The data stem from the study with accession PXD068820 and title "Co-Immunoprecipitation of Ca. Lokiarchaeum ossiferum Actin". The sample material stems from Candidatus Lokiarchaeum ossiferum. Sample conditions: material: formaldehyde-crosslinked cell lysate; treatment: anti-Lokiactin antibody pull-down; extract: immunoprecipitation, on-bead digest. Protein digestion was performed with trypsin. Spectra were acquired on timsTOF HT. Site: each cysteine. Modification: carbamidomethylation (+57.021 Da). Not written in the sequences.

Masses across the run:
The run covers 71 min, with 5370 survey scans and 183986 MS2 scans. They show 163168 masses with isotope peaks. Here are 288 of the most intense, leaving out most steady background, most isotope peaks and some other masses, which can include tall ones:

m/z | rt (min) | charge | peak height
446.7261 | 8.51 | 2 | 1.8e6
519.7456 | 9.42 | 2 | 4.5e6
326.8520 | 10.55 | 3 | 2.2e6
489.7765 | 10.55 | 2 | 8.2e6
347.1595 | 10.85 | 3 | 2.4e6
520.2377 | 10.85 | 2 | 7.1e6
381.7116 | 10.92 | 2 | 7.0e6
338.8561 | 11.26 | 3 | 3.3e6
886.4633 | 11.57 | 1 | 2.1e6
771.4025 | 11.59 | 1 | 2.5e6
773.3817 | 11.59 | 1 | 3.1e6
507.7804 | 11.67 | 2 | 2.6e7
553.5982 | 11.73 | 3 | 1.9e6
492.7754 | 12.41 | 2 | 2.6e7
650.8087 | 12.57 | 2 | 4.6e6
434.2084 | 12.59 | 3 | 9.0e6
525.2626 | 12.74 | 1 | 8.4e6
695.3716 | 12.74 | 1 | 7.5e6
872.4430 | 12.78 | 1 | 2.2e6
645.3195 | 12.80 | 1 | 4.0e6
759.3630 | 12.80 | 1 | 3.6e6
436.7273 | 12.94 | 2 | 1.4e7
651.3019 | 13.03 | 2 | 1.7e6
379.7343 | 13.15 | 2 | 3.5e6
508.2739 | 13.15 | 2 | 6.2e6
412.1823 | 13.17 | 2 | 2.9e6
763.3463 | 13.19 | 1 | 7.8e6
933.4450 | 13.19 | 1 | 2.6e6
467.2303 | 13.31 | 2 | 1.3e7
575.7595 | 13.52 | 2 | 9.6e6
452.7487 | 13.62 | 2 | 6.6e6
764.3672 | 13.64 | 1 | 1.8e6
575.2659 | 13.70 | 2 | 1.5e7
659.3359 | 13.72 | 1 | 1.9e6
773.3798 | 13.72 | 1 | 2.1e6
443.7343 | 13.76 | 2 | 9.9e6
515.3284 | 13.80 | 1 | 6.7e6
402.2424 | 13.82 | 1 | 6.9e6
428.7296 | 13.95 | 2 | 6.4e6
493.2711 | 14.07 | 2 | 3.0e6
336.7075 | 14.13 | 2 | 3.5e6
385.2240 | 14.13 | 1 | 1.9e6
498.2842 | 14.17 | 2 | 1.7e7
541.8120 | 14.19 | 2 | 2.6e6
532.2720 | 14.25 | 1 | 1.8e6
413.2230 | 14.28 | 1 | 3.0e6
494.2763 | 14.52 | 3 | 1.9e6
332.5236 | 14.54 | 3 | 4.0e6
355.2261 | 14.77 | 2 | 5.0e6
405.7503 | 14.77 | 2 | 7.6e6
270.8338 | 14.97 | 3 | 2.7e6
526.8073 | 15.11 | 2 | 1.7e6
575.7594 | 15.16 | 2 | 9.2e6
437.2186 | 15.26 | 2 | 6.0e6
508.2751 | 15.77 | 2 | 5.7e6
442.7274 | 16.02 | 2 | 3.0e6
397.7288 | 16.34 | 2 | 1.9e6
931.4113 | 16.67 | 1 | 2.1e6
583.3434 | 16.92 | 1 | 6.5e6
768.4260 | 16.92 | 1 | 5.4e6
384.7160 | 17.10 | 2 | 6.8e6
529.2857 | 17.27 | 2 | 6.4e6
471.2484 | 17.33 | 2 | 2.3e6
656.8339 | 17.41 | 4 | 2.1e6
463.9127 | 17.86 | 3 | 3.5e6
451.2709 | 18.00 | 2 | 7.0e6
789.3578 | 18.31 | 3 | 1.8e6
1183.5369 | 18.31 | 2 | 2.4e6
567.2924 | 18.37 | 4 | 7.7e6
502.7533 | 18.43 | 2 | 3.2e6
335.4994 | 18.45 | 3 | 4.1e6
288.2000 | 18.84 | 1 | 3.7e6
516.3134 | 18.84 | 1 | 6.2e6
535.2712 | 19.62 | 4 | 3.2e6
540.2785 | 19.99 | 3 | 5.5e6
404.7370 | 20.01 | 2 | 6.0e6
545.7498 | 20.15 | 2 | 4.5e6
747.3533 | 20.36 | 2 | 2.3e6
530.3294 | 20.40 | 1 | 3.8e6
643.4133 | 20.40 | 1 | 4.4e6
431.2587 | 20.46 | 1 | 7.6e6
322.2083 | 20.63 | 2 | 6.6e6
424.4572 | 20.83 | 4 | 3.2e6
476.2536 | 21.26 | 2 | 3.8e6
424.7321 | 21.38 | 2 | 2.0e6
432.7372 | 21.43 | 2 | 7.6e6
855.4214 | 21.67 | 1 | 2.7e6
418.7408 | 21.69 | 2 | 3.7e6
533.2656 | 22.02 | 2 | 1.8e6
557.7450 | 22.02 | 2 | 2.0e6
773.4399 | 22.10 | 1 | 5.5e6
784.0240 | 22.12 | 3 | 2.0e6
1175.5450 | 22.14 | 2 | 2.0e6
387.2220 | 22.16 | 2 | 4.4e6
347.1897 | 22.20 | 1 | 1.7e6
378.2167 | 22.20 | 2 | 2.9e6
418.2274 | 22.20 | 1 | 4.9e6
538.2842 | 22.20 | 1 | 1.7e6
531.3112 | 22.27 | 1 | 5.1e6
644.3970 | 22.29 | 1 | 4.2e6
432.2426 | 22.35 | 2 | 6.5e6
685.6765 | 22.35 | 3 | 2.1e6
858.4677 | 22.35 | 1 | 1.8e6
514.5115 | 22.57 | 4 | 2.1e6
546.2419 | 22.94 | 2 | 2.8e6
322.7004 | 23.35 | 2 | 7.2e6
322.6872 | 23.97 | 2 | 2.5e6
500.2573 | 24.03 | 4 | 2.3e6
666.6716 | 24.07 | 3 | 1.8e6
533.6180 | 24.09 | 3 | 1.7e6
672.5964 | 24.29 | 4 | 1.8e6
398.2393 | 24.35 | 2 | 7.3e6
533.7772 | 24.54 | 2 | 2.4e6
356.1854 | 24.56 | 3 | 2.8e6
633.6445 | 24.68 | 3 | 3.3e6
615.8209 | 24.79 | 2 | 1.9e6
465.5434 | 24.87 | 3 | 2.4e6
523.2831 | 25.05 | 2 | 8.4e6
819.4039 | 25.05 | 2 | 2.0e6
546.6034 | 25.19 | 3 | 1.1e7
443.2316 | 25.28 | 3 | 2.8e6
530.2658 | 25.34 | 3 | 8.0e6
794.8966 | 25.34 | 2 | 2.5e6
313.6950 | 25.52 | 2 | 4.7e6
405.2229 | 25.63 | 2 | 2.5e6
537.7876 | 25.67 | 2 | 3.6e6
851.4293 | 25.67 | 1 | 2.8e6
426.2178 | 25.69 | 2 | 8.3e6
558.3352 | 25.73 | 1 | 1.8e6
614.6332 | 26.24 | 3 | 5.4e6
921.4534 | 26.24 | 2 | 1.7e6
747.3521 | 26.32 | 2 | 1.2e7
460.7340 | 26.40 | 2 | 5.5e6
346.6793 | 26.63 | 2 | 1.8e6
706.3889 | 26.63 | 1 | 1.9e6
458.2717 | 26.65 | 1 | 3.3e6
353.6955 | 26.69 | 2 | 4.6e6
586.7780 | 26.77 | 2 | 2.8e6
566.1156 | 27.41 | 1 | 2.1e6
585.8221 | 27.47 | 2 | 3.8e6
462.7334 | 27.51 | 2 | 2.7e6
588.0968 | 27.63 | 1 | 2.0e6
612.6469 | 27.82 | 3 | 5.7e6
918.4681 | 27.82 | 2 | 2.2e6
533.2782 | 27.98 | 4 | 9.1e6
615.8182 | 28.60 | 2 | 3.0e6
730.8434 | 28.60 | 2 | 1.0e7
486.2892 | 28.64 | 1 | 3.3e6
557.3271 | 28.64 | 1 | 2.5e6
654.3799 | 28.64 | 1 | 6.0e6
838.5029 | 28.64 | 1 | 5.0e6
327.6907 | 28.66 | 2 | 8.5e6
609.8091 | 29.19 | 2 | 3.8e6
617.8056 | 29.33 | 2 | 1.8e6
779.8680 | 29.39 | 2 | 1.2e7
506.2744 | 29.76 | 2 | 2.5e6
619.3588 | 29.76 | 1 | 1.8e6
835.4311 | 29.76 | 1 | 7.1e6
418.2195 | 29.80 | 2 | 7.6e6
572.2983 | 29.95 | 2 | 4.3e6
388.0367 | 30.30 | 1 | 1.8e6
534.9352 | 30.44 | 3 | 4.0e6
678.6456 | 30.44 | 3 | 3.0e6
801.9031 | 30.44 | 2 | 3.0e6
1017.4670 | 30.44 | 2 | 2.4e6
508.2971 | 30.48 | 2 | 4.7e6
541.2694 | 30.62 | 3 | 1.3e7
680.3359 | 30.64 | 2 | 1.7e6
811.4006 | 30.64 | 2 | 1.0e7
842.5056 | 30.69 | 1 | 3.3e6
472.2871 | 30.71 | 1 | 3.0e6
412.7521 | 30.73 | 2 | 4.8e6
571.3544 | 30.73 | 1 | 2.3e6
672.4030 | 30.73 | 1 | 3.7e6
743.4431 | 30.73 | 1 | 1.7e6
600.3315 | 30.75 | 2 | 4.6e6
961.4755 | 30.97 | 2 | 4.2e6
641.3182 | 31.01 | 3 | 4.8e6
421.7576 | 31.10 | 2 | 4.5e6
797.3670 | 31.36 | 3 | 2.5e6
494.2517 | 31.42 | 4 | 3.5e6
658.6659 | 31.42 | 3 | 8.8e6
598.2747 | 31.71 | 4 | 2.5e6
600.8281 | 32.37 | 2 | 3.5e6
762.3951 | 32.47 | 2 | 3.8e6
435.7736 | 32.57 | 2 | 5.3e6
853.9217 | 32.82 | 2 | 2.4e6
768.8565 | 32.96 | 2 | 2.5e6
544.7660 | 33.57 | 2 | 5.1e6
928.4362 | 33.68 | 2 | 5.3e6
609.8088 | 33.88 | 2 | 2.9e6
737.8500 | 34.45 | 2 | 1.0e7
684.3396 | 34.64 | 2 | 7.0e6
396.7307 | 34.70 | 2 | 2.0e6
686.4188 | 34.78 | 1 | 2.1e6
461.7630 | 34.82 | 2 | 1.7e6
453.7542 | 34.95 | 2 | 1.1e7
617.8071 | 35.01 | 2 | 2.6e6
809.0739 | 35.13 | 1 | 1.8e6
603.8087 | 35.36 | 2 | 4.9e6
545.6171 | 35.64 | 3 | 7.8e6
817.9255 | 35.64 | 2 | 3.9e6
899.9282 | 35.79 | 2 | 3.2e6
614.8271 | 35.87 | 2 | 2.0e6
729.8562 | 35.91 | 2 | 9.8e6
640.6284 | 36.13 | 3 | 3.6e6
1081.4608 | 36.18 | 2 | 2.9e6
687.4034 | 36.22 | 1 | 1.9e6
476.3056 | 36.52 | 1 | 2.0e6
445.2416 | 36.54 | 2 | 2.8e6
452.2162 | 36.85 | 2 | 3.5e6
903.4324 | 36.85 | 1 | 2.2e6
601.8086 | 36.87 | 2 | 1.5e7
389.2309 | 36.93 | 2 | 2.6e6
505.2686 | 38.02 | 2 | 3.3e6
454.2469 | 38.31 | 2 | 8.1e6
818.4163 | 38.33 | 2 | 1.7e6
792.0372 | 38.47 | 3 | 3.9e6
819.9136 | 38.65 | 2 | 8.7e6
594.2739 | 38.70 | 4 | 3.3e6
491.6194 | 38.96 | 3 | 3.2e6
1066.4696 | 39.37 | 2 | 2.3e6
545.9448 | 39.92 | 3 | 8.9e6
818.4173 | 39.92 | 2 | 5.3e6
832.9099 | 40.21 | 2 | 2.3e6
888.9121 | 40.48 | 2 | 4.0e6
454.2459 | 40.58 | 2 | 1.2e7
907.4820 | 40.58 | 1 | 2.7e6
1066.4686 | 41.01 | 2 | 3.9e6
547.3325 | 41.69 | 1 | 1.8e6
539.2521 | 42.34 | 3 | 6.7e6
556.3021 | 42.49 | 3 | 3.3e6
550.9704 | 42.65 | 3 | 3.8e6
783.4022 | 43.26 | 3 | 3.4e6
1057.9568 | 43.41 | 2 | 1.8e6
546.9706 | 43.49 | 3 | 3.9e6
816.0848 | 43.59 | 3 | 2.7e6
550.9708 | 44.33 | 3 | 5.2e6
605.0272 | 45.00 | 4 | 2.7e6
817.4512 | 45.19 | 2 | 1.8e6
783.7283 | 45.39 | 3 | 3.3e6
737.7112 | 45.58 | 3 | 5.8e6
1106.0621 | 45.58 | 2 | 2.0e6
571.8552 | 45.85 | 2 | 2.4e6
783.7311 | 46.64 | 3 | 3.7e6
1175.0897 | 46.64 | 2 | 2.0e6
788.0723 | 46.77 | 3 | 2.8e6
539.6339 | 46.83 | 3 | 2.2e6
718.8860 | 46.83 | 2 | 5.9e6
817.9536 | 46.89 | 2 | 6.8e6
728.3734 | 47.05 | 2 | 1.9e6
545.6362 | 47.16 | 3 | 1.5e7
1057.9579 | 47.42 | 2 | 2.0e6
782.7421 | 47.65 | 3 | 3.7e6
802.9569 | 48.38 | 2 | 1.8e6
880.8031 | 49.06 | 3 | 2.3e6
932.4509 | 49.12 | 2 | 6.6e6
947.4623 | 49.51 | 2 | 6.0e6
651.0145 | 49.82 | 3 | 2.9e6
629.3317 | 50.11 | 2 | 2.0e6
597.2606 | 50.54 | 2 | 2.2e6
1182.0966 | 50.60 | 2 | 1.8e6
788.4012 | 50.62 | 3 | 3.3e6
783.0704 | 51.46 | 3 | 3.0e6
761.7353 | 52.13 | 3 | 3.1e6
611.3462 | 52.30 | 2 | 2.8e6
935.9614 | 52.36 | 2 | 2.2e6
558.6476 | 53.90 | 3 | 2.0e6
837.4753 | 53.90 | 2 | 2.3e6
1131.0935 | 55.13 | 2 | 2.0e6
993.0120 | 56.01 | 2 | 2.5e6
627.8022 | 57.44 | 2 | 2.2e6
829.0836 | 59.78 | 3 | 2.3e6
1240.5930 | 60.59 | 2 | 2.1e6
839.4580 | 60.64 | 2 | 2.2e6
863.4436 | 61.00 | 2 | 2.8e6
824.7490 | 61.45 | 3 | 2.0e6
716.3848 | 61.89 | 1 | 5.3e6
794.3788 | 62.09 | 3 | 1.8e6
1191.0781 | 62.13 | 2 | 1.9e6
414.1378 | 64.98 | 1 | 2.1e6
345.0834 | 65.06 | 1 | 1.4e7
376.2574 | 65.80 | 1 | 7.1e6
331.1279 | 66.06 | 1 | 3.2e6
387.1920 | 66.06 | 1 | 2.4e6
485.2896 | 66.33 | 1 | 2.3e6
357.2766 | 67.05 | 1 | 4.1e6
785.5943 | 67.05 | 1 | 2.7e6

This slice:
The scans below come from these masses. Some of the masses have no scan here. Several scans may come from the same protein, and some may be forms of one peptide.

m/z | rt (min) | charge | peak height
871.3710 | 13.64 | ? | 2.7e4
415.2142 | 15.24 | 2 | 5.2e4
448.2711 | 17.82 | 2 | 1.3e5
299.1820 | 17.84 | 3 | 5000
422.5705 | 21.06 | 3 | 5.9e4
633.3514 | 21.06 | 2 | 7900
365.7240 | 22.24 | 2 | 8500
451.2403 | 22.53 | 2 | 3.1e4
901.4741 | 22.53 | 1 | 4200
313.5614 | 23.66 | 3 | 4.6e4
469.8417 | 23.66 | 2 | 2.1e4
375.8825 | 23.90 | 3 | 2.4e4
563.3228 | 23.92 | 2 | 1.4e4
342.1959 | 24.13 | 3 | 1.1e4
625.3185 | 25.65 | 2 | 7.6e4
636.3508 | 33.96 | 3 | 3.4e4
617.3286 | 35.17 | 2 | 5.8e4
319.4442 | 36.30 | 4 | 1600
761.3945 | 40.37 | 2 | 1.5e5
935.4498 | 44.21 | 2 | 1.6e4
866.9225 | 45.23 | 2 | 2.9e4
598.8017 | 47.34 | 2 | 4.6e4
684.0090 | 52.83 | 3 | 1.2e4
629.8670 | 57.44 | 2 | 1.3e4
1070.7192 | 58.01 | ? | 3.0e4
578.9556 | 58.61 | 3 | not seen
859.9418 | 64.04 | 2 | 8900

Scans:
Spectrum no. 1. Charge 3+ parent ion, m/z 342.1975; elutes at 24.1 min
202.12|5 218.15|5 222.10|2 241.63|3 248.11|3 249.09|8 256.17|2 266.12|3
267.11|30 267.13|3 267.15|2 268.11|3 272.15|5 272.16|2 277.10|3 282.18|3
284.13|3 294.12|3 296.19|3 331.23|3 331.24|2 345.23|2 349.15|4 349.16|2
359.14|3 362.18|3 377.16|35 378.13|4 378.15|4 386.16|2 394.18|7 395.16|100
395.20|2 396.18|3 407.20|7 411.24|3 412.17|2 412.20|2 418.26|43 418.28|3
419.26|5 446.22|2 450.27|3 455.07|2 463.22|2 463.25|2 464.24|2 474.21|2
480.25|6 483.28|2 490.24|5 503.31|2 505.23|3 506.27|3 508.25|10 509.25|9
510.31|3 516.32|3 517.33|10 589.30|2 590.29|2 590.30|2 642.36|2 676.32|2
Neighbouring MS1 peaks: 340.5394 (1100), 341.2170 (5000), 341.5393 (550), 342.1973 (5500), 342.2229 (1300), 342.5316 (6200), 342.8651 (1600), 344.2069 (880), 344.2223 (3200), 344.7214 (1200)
Top hit: EHQIVSIAK (confident)
What each peak is: y2 at 218.15, b2-18 at 249.09, b2 at 267.11, y3 at 331.23, b3-18 at 377.16, b3-17 at 378.13, b3 at 395.16, y4 at 418.26, a4 at 480.25, b4-18 at 490.24, b4 at 508.25, y5 at 517.33, b5-18 at 589.30, b5-17 at 590.29, b6-18 at 676.32

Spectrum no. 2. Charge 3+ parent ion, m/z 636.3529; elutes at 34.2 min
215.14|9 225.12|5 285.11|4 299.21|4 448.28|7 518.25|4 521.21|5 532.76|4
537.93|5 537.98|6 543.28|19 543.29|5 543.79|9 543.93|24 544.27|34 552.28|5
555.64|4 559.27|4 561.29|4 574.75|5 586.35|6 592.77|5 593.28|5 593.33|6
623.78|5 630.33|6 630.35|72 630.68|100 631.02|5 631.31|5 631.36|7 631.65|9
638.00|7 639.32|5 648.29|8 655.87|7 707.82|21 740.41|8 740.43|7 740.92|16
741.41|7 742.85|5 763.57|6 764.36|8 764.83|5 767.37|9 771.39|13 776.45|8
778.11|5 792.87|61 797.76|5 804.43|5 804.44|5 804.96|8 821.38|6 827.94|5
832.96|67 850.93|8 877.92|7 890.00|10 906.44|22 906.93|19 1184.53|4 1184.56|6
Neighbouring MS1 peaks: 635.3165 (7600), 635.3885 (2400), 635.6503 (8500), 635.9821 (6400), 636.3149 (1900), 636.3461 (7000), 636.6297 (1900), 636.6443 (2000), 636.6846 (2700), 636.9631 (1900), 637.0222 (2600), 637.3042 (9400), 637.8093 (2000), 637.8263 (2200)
Top hit: EIGGAGIEREHQIVSIAK (fairly confident)
What each peak is: a2 at 215.14, b2-18 at 225.12, y8^2 at 448.28, parent-18^3 at 630.35, parent-17^3 at 630.68, b12^2 at 639.32, y13^2 at 740.41, y15^2 at 804.44, y16^2 at 832.96

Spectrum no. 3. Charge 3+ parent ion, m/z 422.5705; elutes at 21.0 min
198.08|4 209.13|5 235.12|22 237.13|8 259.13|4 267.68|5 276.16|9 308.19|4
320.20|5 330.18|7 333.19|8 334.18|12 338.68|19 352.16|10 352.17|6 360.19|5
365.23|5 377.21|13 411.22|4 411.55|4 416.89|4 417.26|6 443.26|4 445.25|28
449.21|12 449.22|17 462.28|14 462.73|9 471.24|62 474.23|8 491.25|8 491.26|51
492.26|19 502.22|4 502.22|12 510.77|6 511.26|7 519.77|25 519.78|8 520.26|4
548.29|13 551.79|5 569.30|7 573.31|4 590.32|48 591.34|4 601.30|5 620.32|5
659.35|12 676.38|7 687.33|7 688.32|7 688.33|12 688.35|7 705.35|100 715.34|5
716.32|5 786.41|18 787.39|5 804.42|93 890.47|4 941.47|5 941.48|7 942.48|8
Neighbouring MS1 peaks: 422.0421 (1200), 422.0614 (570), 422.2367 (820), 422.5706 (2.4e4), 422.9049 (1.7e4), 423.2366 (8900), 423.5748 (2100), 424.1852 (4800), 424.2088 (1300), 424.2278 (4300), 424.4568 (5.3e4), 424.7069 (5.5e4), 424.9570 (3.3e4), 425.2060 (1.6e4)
Top hit: KVPHVDVNTTR (confident)
What each peak is: PH internal at 235.12, HV internal at 237.13, y2 at 276.16, b3-17 at 308.19, b6-17^2 at 330.18, y3-17 at 360.19, y3 at 377.21, parent-17^3 at 416.89, b8^2 at 445.25, b4 at 462.28, y8-17^2 at 462.73, y8^2 at 471.24, y4-17 at 474.23, y4 at 491.26, y9-18^2 at 510.77, y9-17^2 at 511.26, y9^2 at 519.77, y10^2 at 569.30, y5-17 at 573.31, y5 at 590.32, b6-17 at 659.35, b6 at 676.38, y6-18 at 687.33, y6-17 at 688.33, y6 at 705.35, y7-18 at 786.41, y7-17 at 787.39, y7 at 804.42, y8 at 941.48, y8 isotope at 942.48

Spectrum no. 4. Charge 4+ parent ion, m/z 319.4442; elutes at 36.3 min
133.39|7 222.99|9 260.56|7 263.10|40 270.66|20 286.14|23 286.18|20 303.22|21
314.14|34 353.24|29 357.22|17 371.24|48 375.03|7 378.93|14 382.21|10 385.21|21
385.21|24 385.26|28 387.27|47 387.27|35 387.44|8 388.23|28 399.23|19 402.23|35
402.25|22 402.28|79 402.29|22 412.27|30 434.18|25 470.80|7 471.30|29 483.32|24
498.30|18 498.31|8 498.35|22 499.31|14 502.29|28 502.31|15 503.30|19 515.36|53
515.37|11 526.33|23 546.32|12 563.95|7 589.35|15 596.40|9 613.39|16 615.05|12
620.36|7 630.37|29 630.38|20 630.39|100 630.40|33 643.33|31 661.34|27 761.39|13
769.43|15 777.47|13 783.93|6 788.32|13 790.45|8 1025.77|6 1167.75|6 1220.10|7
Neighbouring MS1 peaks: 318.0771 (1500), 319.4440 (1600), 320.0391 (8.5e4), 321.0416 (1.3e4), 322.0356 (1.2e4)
Top hit: VREIFDIVRK (confident)
What each peak is: y2-17 at 286.18, y2 at 303.22, a3 at 357.22, b3 at 385.21, y3-17 at 385.26, y3 at 402.28, b4 at 498.31, y4-17 at 498.35, y4 at 515.36, y5 at 630.39, y6 at 777.47

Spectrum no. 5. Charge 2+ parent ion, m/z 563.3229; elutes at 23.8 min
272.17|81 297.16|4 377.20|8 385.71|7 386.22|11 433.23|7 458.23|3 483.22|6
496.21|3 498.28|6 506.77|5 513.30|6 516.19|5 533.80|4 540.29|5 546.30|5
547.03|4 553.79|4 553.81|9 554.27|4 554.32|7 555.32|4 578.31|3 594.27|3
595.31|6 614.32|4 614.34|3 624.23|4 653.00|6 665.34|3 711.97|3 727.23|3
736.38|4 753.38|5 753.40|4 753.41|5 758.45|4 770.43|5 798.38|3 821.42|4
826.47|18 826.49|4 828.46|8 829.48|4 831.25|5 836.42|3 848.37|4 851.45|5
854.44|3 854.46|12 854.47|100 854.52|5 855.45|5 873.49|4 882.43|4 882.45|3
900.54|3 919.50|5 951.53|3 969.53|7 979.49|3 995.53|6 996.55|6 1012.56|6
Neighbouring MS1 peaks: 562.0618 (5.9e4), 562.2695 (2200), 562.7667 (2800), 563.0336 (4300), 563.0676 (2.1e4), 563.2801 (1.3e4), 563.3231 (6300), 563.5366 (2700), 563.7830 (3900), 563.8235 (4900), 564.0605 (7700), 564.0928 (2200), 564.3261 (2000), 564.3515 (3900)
Top hit: ILEGVRGEPR (confident)
What each peak is: y2 at 272.17, y7-17^2 at 377.20, y7^2 at 385.71, y4 at 458.23, y9-17^2 at 498.28, y9^2 at 506.77, parent-18^2 at 554.32, y5 at 614.34, y7-17 at 753.40, y7 at 770.43, a8 at 826.47, b8 at 854.47, y8-17 at 882.45, b9 at 951.53, y9-17 at 995.53, y9 at 1012.56

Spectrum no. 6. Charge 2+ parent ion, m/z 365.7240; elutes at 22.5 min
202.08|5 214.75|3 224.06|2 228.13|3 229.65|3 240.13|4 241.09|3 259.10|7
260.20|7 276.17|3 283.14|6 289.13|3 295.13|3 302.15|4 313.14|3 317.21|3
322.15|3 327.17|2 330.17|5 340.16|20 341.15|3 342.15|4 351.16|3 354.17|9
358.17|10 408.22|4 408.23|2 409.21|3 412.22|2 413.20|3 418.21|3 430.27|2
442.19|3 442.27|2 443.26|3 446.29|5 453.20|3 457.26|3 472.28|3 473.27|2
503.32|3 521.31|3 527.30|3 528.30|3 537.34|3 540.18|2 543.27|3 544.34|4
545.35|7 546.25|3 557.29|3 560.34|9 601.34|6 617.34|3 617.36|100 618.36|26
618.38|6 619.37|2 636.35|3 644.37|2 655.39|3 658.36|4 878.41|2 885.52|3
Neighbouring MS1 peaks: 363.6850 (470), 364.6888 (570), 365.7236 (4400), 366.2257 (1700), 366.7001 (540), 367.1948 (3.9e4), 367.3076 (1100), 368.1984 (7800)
Top hit: IGNSVLK (fairly confident)
What each peak is: y2 at 260.20, b4-18 at 354.17, GNSV internal at 358.17, y4 at 446.29, y5 at 560.34, y6 at 617.36

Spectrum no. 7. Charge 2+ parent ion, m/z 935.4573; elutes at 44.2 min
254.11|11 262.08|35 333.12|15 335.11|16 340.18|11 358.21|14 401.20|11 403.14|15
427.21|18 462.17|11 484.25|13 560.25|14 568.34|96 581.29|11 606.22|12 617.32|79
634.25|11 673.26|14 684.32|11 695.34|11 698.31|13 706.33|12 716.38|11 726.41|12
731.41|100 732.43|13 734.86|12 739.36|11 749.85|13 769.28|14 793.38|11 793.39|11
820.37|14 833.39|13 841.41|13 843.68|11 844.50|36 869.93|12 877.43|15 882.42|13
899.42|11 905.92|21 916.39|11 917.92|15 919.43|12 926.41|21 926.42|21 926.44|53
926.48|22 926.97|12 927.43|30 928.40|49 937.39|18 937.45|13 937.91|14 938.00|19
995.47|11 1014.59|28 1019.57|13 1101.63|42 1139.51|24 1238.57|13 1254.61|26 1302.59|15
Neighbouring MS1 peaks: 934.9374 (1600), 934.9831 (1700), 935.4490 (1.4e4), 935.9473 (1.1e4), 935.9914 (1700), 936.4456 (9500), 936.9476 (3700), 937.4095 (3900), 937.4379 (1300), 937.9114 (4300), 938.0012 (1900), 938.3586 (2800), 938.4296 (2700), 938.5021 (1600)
Top hit: NM[+15.9949]AESGYSGIIYPINPK (confident)
What each peak is: b2 at 262.08, b3 at 333.12, y3 at 358.21, b4 at 462.17, y5 at 568.34, b6 at 606.22, y6 at 731.41, b7 at 769.28, y7 at 844.50, y16-17^2 at 869.93, parent-18^2 at 926.44, y9 at 1014.59, y10 at 1101.63, b11 at 1139.51, b12-64 at 1238.57, b12 at 1302.59

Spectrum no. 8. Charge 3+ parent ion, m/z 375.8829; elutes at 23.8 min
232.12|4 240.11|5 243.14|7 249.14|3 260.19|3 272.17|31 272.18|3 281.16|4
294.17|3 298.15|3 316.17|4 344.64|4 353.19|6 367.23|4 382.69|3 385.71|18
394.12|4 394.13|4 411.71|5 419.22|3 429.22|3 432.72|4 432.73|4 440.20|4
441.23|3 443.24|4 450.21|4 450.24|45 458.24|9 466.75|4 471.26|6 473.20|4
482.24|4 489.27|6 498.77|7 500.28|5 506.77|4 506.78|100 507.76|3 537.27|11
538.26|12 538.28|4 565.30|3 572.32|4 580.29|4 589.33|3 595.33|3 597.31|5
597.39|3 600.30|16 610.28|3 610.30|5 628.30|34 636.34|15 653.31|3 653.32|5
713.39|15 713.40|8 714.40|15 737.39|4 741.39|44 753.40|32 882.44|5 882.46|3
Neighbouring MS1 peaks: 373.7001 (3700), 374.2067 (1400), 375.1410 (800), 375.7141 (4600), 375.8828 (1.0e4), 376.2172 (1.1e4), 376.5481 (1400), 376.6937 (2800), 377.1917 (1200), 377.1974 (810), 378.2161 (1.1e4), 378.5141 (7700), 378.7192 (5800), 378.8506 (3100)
The same neutral mass as scan 5, at another charge and at about the same time. Recurring here: scan 5's y2, y4, y7^2 and y9^2.
Top hit: ILEGVRGEPR (confident)
What each peak is: LE internal at 243.14, y2 at 272.17, y7^2 at 385.71, b8-17^2 at 419.22, y8-18^2 at 441.23, y8^2 at 450.24, y4 at 458.24, y9^2 at 506.78, y5-17 at 597.31, y6 at 713.40, y7-17 at 753.40, y8-17 at 882.44

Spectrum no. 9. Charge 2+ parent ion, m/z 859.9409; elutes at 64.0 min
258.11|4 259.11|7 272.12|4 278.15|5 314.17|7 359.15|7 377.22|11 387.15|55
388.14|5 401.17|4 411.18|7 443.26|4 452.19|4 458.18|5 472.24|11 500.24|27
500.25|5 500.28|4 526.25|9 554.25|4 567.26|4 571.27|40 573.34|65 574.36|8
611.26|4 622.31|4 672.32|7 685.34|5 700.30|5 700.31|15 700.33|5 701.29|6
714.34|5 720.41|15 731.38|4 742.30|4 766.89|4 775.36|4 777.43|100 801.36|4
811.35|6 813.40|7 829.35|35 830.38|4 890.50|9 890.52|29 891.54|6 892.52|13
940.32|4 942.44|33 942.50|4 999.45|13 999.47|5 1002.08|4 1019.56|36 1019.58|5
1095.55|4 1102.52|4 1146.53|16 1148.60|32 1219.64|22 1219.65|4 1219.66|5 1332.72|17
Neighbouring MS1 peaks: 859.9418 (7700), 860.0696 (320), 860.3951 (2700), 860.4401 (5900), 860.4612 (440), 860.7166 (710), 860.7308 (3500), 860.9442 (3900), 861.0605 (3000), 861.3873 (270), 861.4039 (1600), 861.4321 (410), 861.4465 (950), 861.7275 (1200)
Top hit: DAAELAEEIGFPVVMK (confident)
What each peak is: b3 at 258.11, AAE internal at 272.12, a4 at 359.15, y3 at 377.22, b4 at 387.15, FPVV internal at 443.26, b5 at 500.24, b6 at 571.27, y5 at 573.34, a7 at 672.32, b7 at 700.31, y6 at 720.41, y13^2 at 731.38, y7 at 777.43, a8 at 801.36, b8-18 at 811.35, b8 at 829.35, y8 at 890.52, b9 at 942.44, b10 at 999.45, y9 at 1019.56, b11 at 1146.53, y10 at 1148.60, y11 at 1219.64, y12 at 1332.72

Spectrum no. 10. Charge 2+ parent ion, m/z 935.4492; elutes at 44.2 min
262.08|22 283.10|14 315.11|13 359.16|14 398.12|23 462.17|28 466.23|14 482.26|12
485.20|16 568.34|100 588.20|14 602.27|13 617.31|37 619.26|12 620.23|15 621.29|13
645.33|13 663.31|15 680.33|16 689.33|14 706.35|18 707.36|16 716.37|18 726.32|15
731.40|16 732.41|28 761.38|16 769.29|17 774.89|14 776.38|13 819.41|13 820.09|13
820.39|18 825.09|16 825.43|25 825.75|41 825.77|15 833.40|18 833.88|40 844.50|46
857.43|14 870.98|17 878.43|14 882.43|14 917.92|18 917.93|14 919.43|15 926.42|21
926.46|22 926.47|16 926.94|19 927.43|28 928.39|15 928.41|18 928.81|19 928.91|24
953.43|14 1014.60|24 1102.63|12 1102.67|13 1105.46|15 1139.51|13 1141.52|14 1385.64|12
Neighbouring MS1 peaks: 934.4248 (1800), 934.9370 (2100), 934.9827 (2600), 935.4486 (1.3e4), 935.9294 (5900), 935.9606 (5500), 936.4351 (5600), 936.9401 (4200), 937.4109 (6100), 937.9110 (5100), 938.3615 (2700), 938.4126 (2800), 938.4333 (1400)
The same precursor as scan 7 and at about the same time. Shared peaks include that scan's b2, b4, b7, b11, y5, y6, y7 and y9.
Top hit: NM[+15.9949]AESGYSGIIYPINPK (confident)
What each peak is: b2 at 262.08, b3-18 at 315.11, b4 at 462.17, b5-64 at 485.20, y5 at 568.34, b6-18 at 588.20, y6 at 731.40, b7 at 769.29, y7 at 844.50, y16^2 at 878.43, parent-18^2 at 926.46, parent-17^2 at 926.94, y9 at 1014.60, b11 at 1139.51

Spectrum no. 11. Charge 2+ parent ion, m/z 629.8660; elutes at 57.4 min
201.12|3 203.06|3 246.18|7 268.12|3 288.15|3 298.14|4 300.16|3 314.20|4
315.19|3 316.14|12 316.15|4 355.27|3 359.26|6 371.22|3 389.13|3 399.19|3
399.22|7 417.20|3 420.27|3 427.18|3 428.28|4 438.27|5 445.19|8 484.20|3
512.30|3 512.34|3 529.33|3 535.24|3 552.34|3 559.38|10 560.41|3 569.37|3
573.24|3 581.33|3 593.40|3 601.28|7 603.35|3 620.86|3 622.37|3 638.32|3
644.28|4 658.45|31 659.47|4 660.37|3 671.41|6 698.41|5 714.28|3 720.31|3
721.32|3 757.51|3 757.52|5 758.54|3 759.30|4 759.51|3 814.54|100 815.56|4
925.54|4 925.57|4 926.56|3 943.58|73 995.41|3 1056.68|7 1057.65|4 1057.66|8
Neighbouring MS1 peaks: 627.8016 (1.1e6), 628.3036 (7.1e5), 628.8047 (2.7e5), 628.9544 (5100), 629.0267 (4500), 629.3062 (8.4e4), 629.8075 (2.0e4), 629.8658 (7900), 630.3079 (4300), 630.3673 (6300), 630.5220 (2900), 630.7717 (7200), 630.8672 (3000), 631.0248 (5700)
Top hit: SDIEGVVSILVK (confident)
What each peak is: SI internal at 201.12, b2 at 203.06, a3 at 288.15, b3-18 at 298.14, IEG internal at 300.16, b3 at 316.15, y3 at 359.26, a4 at 417.20, b4-18 at 427.18, b4 at 445.19, b5-18 at 484.20, y5 at 559.38, b6 at 601.28, parent-18^2 at 620.86, y6 at 658.45, y7 at 757.52, y8 at 814.54, y9-18 at 925.57, y9-17 at 926.56, y9 at 943.58, y10 at 1056.68

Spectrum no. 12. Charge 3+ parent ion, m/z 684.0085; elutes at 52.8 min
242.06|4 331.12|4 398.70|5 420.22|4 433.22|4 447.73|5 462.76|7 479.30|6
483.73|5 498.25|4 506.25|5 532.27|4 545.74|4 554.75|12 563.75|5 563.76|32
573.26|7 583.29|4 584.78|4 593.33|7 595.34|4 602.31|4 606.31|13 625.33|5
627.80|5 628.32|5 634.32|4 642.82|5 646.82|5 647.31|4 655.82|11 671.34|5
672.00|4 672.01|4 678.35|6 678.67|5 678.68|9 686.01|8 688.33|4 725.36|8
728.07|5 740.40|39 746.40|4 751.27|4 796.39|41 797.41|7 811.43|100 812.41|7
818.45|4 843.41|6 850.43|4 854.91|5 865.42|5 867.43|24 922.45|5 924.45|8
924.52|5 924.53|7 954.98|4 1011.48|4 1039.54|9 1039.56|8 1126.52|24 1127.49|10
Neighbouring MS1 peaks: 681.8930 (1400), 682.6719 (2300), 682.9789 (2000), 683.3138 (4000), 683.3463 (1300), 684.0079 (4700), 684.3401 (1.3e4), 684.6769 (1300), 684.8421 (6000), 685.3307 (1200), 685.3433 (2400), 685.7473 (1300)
Top hit: AASSHTGALAGSDIAFDLAFK (fairly confident)
What each peak is: b9^2 at 398.70, y8^2 at 462.76, b12^2 at 506.25, b13-18^2 at 554.75, b13^2 at 563.76, y11-18^2 at 583.29, y5 at 593.33, b15-18^2 at 646.82, b15^2 at 655.82, parent-17^3 at 678.35, parent-17^3 isotope at 678.68, y6 at 740.40, b9 at 796.39, y7 at 811.43, b18^2 at 843.41, b10 at 867.43, b11 at 924.45, y8 at 924.52, b12 at 1011.48, y9 at 1039.54, b13 at 1126.52

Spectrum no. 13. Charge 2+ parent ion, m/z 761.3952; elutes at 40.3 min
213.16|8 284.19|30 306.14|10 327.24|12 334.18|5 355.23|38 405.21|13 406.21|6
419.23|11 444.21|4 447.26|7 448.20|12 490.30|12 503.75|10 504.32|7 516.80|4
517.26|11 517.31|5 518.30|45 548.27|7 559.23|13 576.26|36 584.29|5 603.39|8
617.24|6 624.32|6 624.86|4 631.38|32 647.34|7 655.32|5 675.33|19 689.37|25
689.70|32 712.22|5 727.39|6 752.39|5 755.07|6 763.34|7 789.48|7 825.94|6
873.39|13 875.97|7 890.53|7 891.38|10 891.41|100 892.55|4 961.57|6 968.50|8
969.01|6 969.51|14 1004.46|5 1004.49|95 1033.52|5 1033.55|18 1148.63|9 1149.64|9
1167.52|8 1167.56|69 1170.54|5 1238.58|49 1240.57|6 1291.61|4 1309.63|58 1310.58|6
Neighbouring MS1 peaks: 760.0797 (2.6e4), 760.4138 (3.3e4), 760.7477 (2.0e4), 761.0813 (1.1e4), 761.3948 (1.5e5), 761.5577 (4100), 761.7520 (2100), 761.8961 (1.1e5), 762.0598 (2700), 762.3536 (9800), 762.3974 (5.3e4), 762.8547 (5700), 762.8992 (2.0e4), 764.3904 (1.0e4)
Top hit: VIAAYIESVQDGEK (confident)
What each peak is: b2 at 213.16, b3 at 284.19, AAY internal at 306.14, a4 at 327.24, b4 at 355.23, y4 at 448.20, a5 at 490.30, b5 at 518.30, y5-17 at 559.23, y5 at 576.26, y10^2 at 584.29, a6 at 603.39, b6 at 631.38, y12^2 at 655.32, y6 at 675.33, parent-18^2 at 752.39, y8-18 at 873.39, y8 at 891.41, y9 at 1004.49, y10 at 1167.56, y11 at 1238.58, y12-18 at 1291.61, y12 at 1309.63

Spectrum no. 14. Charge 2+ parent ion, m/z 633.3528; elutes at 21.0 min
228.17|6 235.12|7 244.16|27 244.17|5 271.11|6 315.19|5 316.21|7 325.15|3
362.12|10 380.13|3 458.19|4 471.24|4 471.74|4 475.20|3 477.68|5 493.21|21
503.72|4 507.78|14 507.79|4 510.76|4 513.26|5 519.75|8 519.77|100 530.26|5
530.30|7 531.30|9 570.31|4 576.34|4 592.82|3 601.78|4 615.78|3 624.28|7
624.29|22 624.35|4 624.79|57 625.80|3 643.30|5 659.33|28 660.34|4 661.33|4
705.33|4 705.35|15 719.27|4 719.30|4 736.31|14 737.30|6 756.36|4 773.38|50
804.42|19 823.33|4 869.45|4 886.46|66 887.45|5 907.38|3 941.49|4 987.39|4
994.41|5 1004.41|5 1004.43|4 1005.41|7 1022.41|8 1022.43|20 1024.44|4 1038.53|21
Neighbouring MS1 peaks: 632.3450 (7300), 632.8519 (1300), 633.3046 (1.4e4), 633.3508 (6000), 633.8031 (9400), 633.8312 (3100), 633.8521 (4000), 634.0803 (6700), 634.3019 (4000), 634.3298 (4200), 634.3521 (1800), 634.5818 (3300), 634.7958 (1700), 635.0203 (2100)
Same neutral mass as scan 3, at another charge and at about the same time. Shared peaks include that scan's y6, y7, y8, y8^2 and y9^2.
Top hit: KVPHVDVNTTR (fairly confident)
What each peak is: b2 at 228.17, y8^2 at 471.24, y9-18^2 at 510.76, y9^2 at 519.77, parent-18^2 at 624.35, y6 at 705.35, y7 at 804.42, y8 at 941.49, y9 at 1038.53

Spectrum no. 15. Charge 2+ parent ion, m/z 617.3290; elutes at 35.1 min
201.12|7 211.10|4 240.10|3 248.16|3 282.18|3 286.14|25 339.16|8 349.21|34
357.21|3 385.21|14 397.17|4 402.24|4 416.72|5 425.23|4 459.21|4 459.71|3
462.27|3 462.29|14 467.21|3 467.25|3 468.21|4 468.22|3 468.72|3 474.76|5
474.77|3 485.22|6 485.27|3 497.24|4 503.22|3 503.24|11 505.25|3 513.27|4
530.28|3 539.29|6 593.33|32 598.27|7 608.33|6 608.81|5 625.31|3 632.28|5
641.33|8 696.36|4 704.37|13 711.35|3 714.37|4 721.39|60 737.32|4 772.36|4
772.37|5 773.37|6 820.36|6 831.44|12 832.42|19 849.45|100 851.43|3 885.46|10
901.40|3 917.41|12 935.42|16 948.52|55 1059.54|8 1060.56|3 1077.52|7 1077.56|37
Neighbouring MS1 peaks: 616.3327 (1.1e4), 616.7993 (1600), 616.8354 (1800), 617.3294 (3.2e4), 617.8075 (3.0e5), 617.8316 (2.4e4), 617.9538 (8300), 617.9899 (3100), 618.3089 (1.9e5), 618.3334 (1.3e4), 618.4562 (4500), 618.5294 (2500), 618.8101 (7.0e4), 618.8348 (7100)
Top hit: GVEVQQMITTK (confident)
What each peak is: b3 at 286.14, y3 at 349.21, b4 at 385.21, y7-17^2 at 416.72, y7^2 at 425.23, y4 at 462.29, y8^2 at 474.77, a5 at 485.27, b5 at 513.27, y9-18^2 at 530.28, y9^2 at 539.29, y5 at 593.33, parent-18^2 at 608.33, parent-17^2 at 608.81, b6 at 641.33, y6-17 at 704.37, y6 at 721.39, b7 at 772.37, y7-18 at 831.44, y7-17 at 832.42, y7 at 849.45, b8 at 885.46, y8 at 948.52, y9-18 at 1059.54, y9 at 1077.56

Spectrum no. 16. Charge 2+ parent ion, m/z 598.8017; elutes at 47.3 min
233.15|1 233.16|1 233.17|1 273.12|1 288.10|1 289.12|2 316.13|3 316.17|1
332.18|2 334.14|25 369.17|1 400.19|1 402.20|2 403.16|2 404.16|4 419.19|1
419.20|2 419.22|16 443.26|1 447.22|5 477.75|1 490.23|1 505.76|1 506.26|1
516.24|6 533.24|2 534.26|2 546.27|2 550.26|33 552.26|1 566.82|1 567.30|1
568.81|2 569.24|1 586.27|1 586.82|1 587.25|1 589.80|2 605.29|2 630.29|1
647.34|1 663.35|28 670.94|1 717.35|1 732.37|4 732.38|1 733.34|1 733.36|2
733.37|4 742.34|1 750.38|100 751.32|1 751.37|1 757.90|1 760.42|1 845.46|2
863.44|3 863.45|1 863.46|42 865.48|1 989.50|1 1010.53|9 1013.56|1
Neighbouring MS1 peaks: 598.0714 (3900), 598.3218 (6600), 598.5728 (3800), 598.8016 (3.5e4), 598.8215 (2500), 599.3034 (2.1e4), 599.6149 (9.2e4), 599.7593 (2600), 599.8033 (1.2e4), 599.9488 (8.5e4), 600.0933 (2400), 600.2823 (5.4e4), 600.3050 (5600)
Top hit: DAFISIMSNAK (confident)
What each peak is: SNA internal at 273.12, b3-18 at 316.13, y6^2 at 332.18, b3 at 334.14, y4-17 at 402.20, MSNA internal at 404.16, SIMS internal at 419.19, y4 at 419.22, b4 at 447.22, a5 at 506.26, b5-18 at 516.24, y5-17 at 533.24, b5 at 534.26, y5 at 550.26, parent-18^2 at 589.80, b6 at 647.34, y6 at 663.35, y7-18 at 732.37, y7-17 at 733.36, y7 at 750.38, y8-18 at 845.46, y8 at 863.46, y9 at 1010.53

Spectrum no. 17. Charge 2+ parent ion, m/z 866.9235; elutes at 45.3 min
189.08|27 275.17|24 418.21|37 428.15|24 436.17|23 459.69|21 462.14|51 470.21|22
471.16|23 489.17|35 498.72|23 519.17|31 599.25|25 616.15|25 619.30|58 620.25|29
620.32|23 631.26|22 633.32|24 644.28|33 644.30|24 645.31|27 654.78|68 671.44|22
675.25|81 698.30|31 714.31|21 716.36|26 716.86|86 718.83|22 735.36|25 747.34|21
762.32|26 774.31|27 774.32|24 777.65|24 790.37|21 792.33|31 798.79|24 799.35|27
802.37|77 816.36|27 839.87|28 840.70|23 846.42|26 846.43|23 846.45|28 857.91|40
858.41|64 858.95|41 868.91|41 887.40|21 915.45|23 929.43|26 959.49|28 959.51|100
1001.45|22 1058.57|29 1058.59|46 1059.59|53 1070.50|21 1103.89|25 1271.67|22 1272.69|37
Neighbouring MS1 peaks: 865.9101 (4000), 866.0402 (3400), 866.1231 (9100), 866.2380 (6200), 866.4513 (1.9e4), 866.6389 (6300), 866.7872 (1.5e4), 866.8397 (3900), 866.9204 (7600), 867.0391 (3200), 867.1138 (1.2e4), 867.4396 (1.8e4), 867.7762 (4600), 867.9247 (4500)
Top hit: WDCGGVVLNIDTQQK (confident)
What each peak is: y2 at 275.17, b3 at 462.14, b4 at 519.17, y5 at 619.30, b6 at 675.25, y13^2 at 716.36, b7 at 774.32, y7 at 846.43, parent-18^2 at 857.91, parent-17^2 at 858.41, b8 at 887.40, y8 at 959.51, b9 at 1001.45, y9 at 1058.59, y9 isotope at 1059.59

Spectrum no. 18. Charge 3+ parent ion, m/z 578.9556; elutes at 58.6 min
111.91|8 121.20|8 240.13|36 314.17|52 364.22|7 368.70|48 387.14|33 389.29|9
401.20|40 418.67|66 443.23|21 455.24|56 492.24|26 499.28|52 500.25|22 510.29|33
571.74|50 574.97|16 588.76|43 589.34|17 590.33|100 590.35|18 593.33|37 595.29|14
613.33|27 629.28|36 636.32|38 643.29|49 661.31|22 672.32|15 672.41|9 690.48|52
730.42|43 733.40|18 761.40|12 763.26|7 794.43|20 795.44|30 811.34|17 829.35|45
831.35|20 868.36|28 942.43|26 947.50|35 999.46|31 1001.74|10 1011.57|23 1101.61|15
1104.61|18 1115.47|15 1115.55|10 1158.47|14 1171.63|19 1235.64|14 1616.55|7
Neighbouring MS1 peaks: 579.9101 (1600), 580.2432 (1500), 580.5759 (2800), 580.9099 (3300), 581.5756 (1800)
Compared with scan 9, the neutral mass is about 15.98 Da heavier. Shared peaks include scan 9's b4, b8, b9 and b10. Moved by the same mass: scan 9's y11 to 1235.64.
Top hit: DAAELAEEIGFPVVM[+15.9949]K (fairly confident)
What each peak is: y6^2 at 368.70, b4 at 387.14, y5 at 589.34, y6-64 at 672.41, b8-18 at 811.34, b8 at 829.35, b9 at 942.43, b10 at 999.46, y11-64 at 1171.63, y11 at 1235.64

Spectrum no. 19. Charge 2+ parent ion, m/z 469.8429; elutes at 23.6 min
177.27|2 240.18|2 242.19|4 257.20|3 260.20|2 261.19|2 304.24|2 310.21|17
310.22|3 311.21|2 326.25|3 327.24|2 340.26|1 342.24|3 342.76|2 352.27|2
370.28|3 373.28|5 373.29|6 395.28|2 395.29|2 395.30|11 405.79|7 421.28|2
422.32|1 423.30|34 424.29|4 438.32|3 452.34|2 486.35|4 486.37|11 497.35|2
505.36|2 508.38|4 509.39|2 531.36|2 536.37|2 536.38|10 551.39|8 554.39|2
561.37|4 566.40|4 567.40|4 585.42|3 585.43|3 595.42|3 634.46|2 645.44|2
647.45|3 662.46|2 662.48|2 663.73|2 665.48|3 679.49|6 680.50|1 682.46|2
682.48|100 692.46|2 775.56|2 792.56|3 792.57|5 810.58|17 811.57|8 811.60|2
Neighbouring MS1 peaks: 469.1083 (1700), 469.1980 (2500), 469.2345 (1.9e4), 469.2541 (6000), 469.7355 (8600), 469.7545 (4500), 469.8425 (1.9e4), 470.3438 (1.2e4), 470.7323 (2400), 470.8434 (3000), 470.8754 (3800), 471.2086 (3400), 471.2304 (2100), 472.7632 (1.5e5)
Top hit: KKPVILLK (confident)
What each peak is: y2-18 at 242.19, b2 at 257.20, y2 at 260.20, VIL internal at 326.25, y3 at 373.28, y7^2 at 405.79, PVIL internal at 423.30, y4 at 486.37, PVILL internal at 536.38, b5 at 566.40, y5 at 585.43, b6-17 at 662.46, b6 at 679.49, y6 at 682.48, b7 at 792.57, y7 at 810.58

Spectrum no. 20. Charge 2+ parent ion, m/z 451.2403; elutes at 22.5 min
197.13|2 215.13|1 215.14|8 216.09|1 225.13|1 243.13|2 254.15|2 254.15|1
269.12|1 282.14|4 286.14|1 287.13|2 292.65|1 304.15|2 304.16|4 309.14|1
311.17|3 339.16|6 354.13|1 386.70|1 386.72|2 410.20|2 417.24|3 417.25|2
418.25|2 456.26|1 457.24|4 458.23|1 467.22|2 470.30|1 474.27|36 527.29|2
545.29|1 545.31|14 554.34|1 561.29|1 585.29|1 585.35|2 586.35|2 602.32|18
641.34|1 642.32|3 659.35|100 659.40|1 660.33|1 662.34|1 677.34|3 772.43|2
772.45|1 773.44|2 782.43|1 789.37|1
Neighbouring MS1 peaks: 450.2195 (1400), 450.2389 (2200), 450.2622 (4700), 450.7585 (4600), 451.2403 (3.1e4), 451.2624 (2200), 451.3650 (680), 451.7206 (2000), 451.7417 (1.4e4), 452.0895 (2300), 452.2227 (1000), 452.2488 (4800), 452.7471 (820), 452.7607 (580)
Top hit: EIGGAGIER (confident)
What each peak is: a2 at 215.14, b2 at 243.13, b3-18 at 282.14, y2-17 at 287.13, y2 at 304.16, b4-18 at 339.16, y8^2 at 386.72, b5-18 at 410.20, y3 at 417.25, y4-18 at 456.26, y4-17 at 457.24, b6-18 at 467.22, y4 at 474.27, y5-18 at 527.29, y5 at 545.31, y6-17 at 585.29, y6 at 602.32, y7-18 at 641.34, y7-17 at 642.32, y7 at 659.35, y8 at 772.43

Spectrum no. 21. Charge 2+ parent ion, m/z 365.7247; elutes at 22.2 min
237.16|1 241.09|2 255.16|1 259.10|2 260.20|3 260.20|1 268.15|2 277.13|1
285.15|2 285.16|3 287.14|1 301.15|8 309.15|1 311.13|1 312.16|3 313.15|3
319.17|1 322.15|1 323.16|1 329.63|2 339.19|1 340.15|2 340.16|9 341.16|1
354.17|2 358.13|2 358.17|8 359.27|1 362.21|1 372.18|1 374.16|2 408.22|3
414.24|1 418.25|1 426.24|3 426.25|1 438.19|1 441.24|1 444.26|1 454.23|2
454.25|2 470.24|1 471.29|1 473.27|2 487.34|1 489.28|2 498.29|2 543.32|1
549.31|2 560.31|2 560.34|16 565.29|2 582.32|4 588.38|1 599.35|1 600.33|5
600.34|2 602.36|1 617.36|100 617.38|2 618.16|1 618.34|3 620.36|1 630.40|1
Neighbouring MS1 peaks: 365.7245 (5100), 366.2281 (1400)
The same precursor as scan 6 and at about the same time. Shared peaks include scan 6's y2, y5 and y6.
Top hit: IGNSVLK (fairly confident)
What each peak is: y2 at 260.20, b3 at 285.16, NSV internal at 301.15, b4-18 at 354.17, GNSV internal at 358.17, y3 at 359.27, b4 at 372.18, NSVL internal at 414.24, b5-17 at 454.23, y5-17 at 543.32, y5 at 560.34, y6-18 at 599.35, y6-17 at 600.34, y6 at 617.36

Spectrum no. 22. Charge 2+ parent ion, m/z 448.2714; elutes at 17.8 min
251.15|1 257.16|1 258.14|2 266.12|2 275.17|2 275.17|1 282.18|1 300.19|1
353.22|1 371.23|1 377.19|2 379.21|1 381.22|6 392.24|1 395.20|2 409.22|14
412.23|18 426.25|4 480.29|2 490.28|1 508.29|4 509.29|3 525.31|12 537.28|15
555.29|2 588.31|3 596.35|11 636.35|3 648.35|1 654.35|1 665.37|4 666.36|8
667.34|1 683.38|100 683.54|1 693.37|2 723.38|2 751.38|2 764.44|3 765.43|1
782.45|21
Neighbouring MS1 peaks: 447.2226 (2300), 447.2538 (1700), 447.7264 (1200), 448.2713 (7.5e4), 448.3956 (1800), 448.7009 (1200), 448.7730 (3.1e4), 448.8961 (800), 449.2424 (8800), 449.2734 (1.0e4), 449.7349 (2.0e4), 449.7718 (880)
Top hit: LVSALHQK (confident)
What each peak is: LH internal at 251.15, y2-18 at 257.16, y2-17 at 258.14, HQ internal at 266.12, y2 at 275.17, b3-18 at 282.18, b3 at 300.19, b4-18 at 353.22, b4 at 371.23, LHQ internal at 379.21, y3-17 at 395.20, SALH internal at 409.22, y3 at 412.23, y4-17 at 508.29, y4 at 525.31, y5 at 596.35, y6-18 at 665.37, y6-17 at 666.36, y6 at 683.38, y7-18 at 764.44, y7 at 782.45

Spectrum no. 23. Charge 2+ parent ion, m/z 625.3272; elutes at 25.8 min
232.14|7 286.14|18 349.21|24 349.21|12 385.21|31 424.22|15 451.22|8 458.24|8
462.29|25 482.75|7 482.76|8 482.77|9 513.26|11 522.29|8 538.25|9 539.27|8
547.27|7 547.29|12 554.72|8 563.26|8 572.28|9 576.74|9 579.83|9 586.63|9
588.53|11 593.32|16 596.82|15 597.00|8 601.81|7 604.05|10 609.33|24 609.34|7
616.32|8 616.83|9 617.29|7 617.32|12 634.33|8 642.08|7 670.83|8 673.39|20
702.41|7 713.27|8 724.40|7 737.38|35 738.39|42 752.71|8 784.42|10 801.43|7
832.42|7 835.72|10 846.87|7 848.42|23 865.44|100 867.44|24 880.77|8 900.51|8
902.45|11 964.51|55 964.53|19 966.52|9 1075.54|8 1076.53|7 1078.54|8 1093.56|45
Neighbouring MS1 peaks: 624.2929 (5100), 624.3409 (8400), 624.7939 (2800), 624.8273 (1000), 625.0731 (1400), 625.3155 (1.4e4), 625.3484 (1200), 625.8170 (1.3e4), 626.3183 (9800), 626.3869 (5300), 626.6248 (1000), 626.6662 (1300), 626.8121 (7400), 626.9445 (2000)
Against scan 15, the neutral mass is about 16.00 Da heavier. Recurring here: that scan's b3, b4, b5, y3 and y4. Moved by the same mass, divided by the ion's charge: that scan's y5 to 609.33, y6 to 737.38, y7 to 865.44, y8 to 964.51, y8^2 to 482.76.
Top hit: GVEVQQM[+15.9949]ITTK (confident)
What each peak is: b3 at 286.14, y3 at 349.21, b4 at 385.21, y7-18^2 at 424.22, y4 at 462.29, y8^2 at 482.76, b5 at 513.26, y9^2 at 547.29, parent-64^2 at 593.32, y10^2 at 596.82, y5 at 609.33, parent-18^2 at 616.32, y6 at 737.38, y7-17 at 848.42, y7 at 865.44, y8-64 at 900.51, y8 at 964.51, y9-18 at 1075.54, y9-17 at 1076.53, y9 at 1093.56

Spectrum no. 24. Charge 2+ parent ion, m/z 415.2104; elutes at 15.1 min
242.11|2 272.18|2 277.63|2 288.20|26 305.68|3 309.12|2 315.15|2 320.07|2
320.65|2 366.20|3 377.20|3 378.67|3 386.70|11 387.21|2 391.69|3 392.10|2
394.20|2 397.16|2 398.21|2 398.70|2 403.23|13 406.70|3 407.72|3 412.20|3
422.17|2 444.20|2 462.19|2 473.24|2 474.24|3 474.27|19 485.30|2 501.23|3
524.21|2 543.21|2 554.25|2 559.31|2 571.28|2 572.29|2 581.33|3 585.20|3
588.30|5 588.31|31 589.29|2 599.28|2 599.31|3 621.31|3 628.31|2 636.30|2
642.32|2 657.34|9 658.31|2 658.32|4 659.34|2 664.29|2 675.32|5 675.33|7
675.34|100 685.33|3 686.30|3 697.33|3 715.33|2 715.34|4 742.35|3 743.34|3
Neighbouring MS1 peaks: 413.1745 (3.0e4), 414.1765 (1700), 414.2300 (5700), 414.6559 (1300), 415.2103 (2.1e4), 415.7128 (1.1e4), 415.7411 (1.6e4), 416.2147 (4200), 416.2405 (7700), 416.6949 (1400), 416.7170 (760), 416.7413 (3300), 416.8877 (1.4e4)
Top hit: GPSNADLR (confident)
What each peak is: y2 at 288.20, y7^2 at 386.70, y3 at 403.23, parent-17^2 at 406.70, y4 at 474.27, b6-18 at 524.21, y5-17 at 571.28, y5 at 588.31, y6-18 at 657.34, y6-17 at 658.31, y6 at 675.34

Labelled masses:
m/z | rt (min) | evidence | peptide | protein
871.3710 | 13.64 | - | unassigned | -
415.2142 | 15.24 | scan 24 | GPSNADLR | Acetate--CoA ligase [ADP-forming] I (A0ABY6HPG9)
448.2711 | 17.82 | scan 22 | LVSALHQK | Acetate--CoA ligase [ADP-forming] I (A0ABY6HPG9)
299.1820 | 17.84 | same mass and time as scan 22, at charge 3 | LVSALHQK | Acetate--CoA ligase [ADP-forming] I (A0ABY6HPG9)
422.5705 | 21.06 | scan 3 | KVPHVDVNTTR | Acetate--CoA ligase [ADP-forming] I (A0ABY6HPG9)
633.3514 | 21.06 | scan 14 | KVPHVDVNTTR | Acetate--CoA ligase [ADP-forming] I (A0ABY6HPG9)
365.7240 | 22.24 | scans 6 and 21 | IGNSVLK | Acetate--CoA ligase [ADP-forming] I (A0ABY6HPG9)
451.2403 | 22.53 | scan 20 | EIGGAGIER | Acetate--CoA ligase [ADP-forming] I (A0ABY6HPG9)
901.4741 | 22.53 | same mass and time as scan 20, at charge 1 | EIGGAGIER | Acetate--CoA ligase [ADP-forming] I (A0ABY6HPG9)
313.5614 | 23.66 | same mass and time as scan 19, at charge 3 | KKPVILLK | Acetate--CoA ligase [ADP-forming] I (A0ABY6HPG9)
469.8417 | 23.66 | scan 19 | KKPVILLK | Acetate--CoA ligase [ADP-forming] I (A0ABY6HPG9)
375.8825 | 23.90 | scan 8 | ILEGVRGEPR | Acetate--CoA ligase [ADP-forming] I (A0ABY6HPG9)
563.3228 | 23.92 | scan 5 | ILEGVRGEPR | Acetate--CoA ligase [ADP-forming] I (A0ABY6HPG9)
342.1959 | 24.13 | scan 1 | EHQIVSIAK | Acetate--CoA ligase [ADP-forming] I (A0ABY6HPG9)
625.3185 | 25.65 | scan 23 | GVEVQQM[+15.9949]ITTK | Acetate--CoA ligase [ADP-forming] I (A0ABY6HPG9)
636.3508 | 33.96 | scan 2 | EIGGAGIEREHQIVSIAK | Acetate--CoA ligase [ADP-forming] I (A0ABY6HPG9)
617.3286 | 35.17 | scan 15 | GVEVQQMITTK | Acetate--CoA ligase [ADP-forming] I (A0ABY6HPG9)
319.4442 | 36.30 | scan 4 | VREIFDIVRK | Acetate--CoA ligase [ADP-forming] I (A0ABY6HPG9)
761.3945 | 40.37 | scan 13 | VIAAYIESVQDGEK | Acetate--CoA ligase [ADP-forming] I (A0ABY6HPG9)
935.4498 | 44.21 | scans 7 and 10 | NM[+15.9949]AESGYSGIIYPINPK | Acetate--CoA ligase [ADP-forming] I (A0ABY6HPG9)
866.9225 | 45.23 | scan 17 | WDCGGVVLNIDTQQK | Acetate--CoA ligase [ADP-forming] I (A0ABY6HPG9)
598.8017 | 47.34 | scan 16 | DAFISIMSNAK | Acetate--CoA ligase [ADP-forming] I (A0ABY6HPG9)
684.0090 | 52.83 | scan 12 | AASSHTGALAGSDIAFDLAFK | Acetate--CoA ligase [ADP-forming] I (A0ABY6HPG9)
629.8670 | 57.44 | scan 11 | SDIEGVVSILVK | Acetate--CoA ligase [ADP-forming] I (A0ABY6HPG9)
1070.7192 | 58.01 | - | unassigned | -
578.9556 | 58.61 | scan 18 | DAAELAEEIGFPVVM[+15.9949]K | Acetate--CoA ligase [ADP-forming] I (A0ABY6HPG9)
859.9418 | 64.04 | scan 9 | DAAELAEEIGFPVVMK | Acetate--CoA ligase [ADP-forming] I (A0ABY6HPG9)

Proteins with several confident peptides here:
- Scans 1, 2, 3, 4, 5, 6, 7, 8, 9, 10, 11, 12, 13, 14, 15, 16, 17, 18, 19, 20, 21, 22, 23 and 24: 18 peptides of Acetate--CoA ligase [ADP-forming] I (NEF87_001703, A0ABY6HPG9). These scans cover residues 30-53, 109-126, 211-224, 235-242, 252-272, 399-406, 466-486, 519-534, 544-558, 561-571, 574-592 and 654-675 of its 714 residues.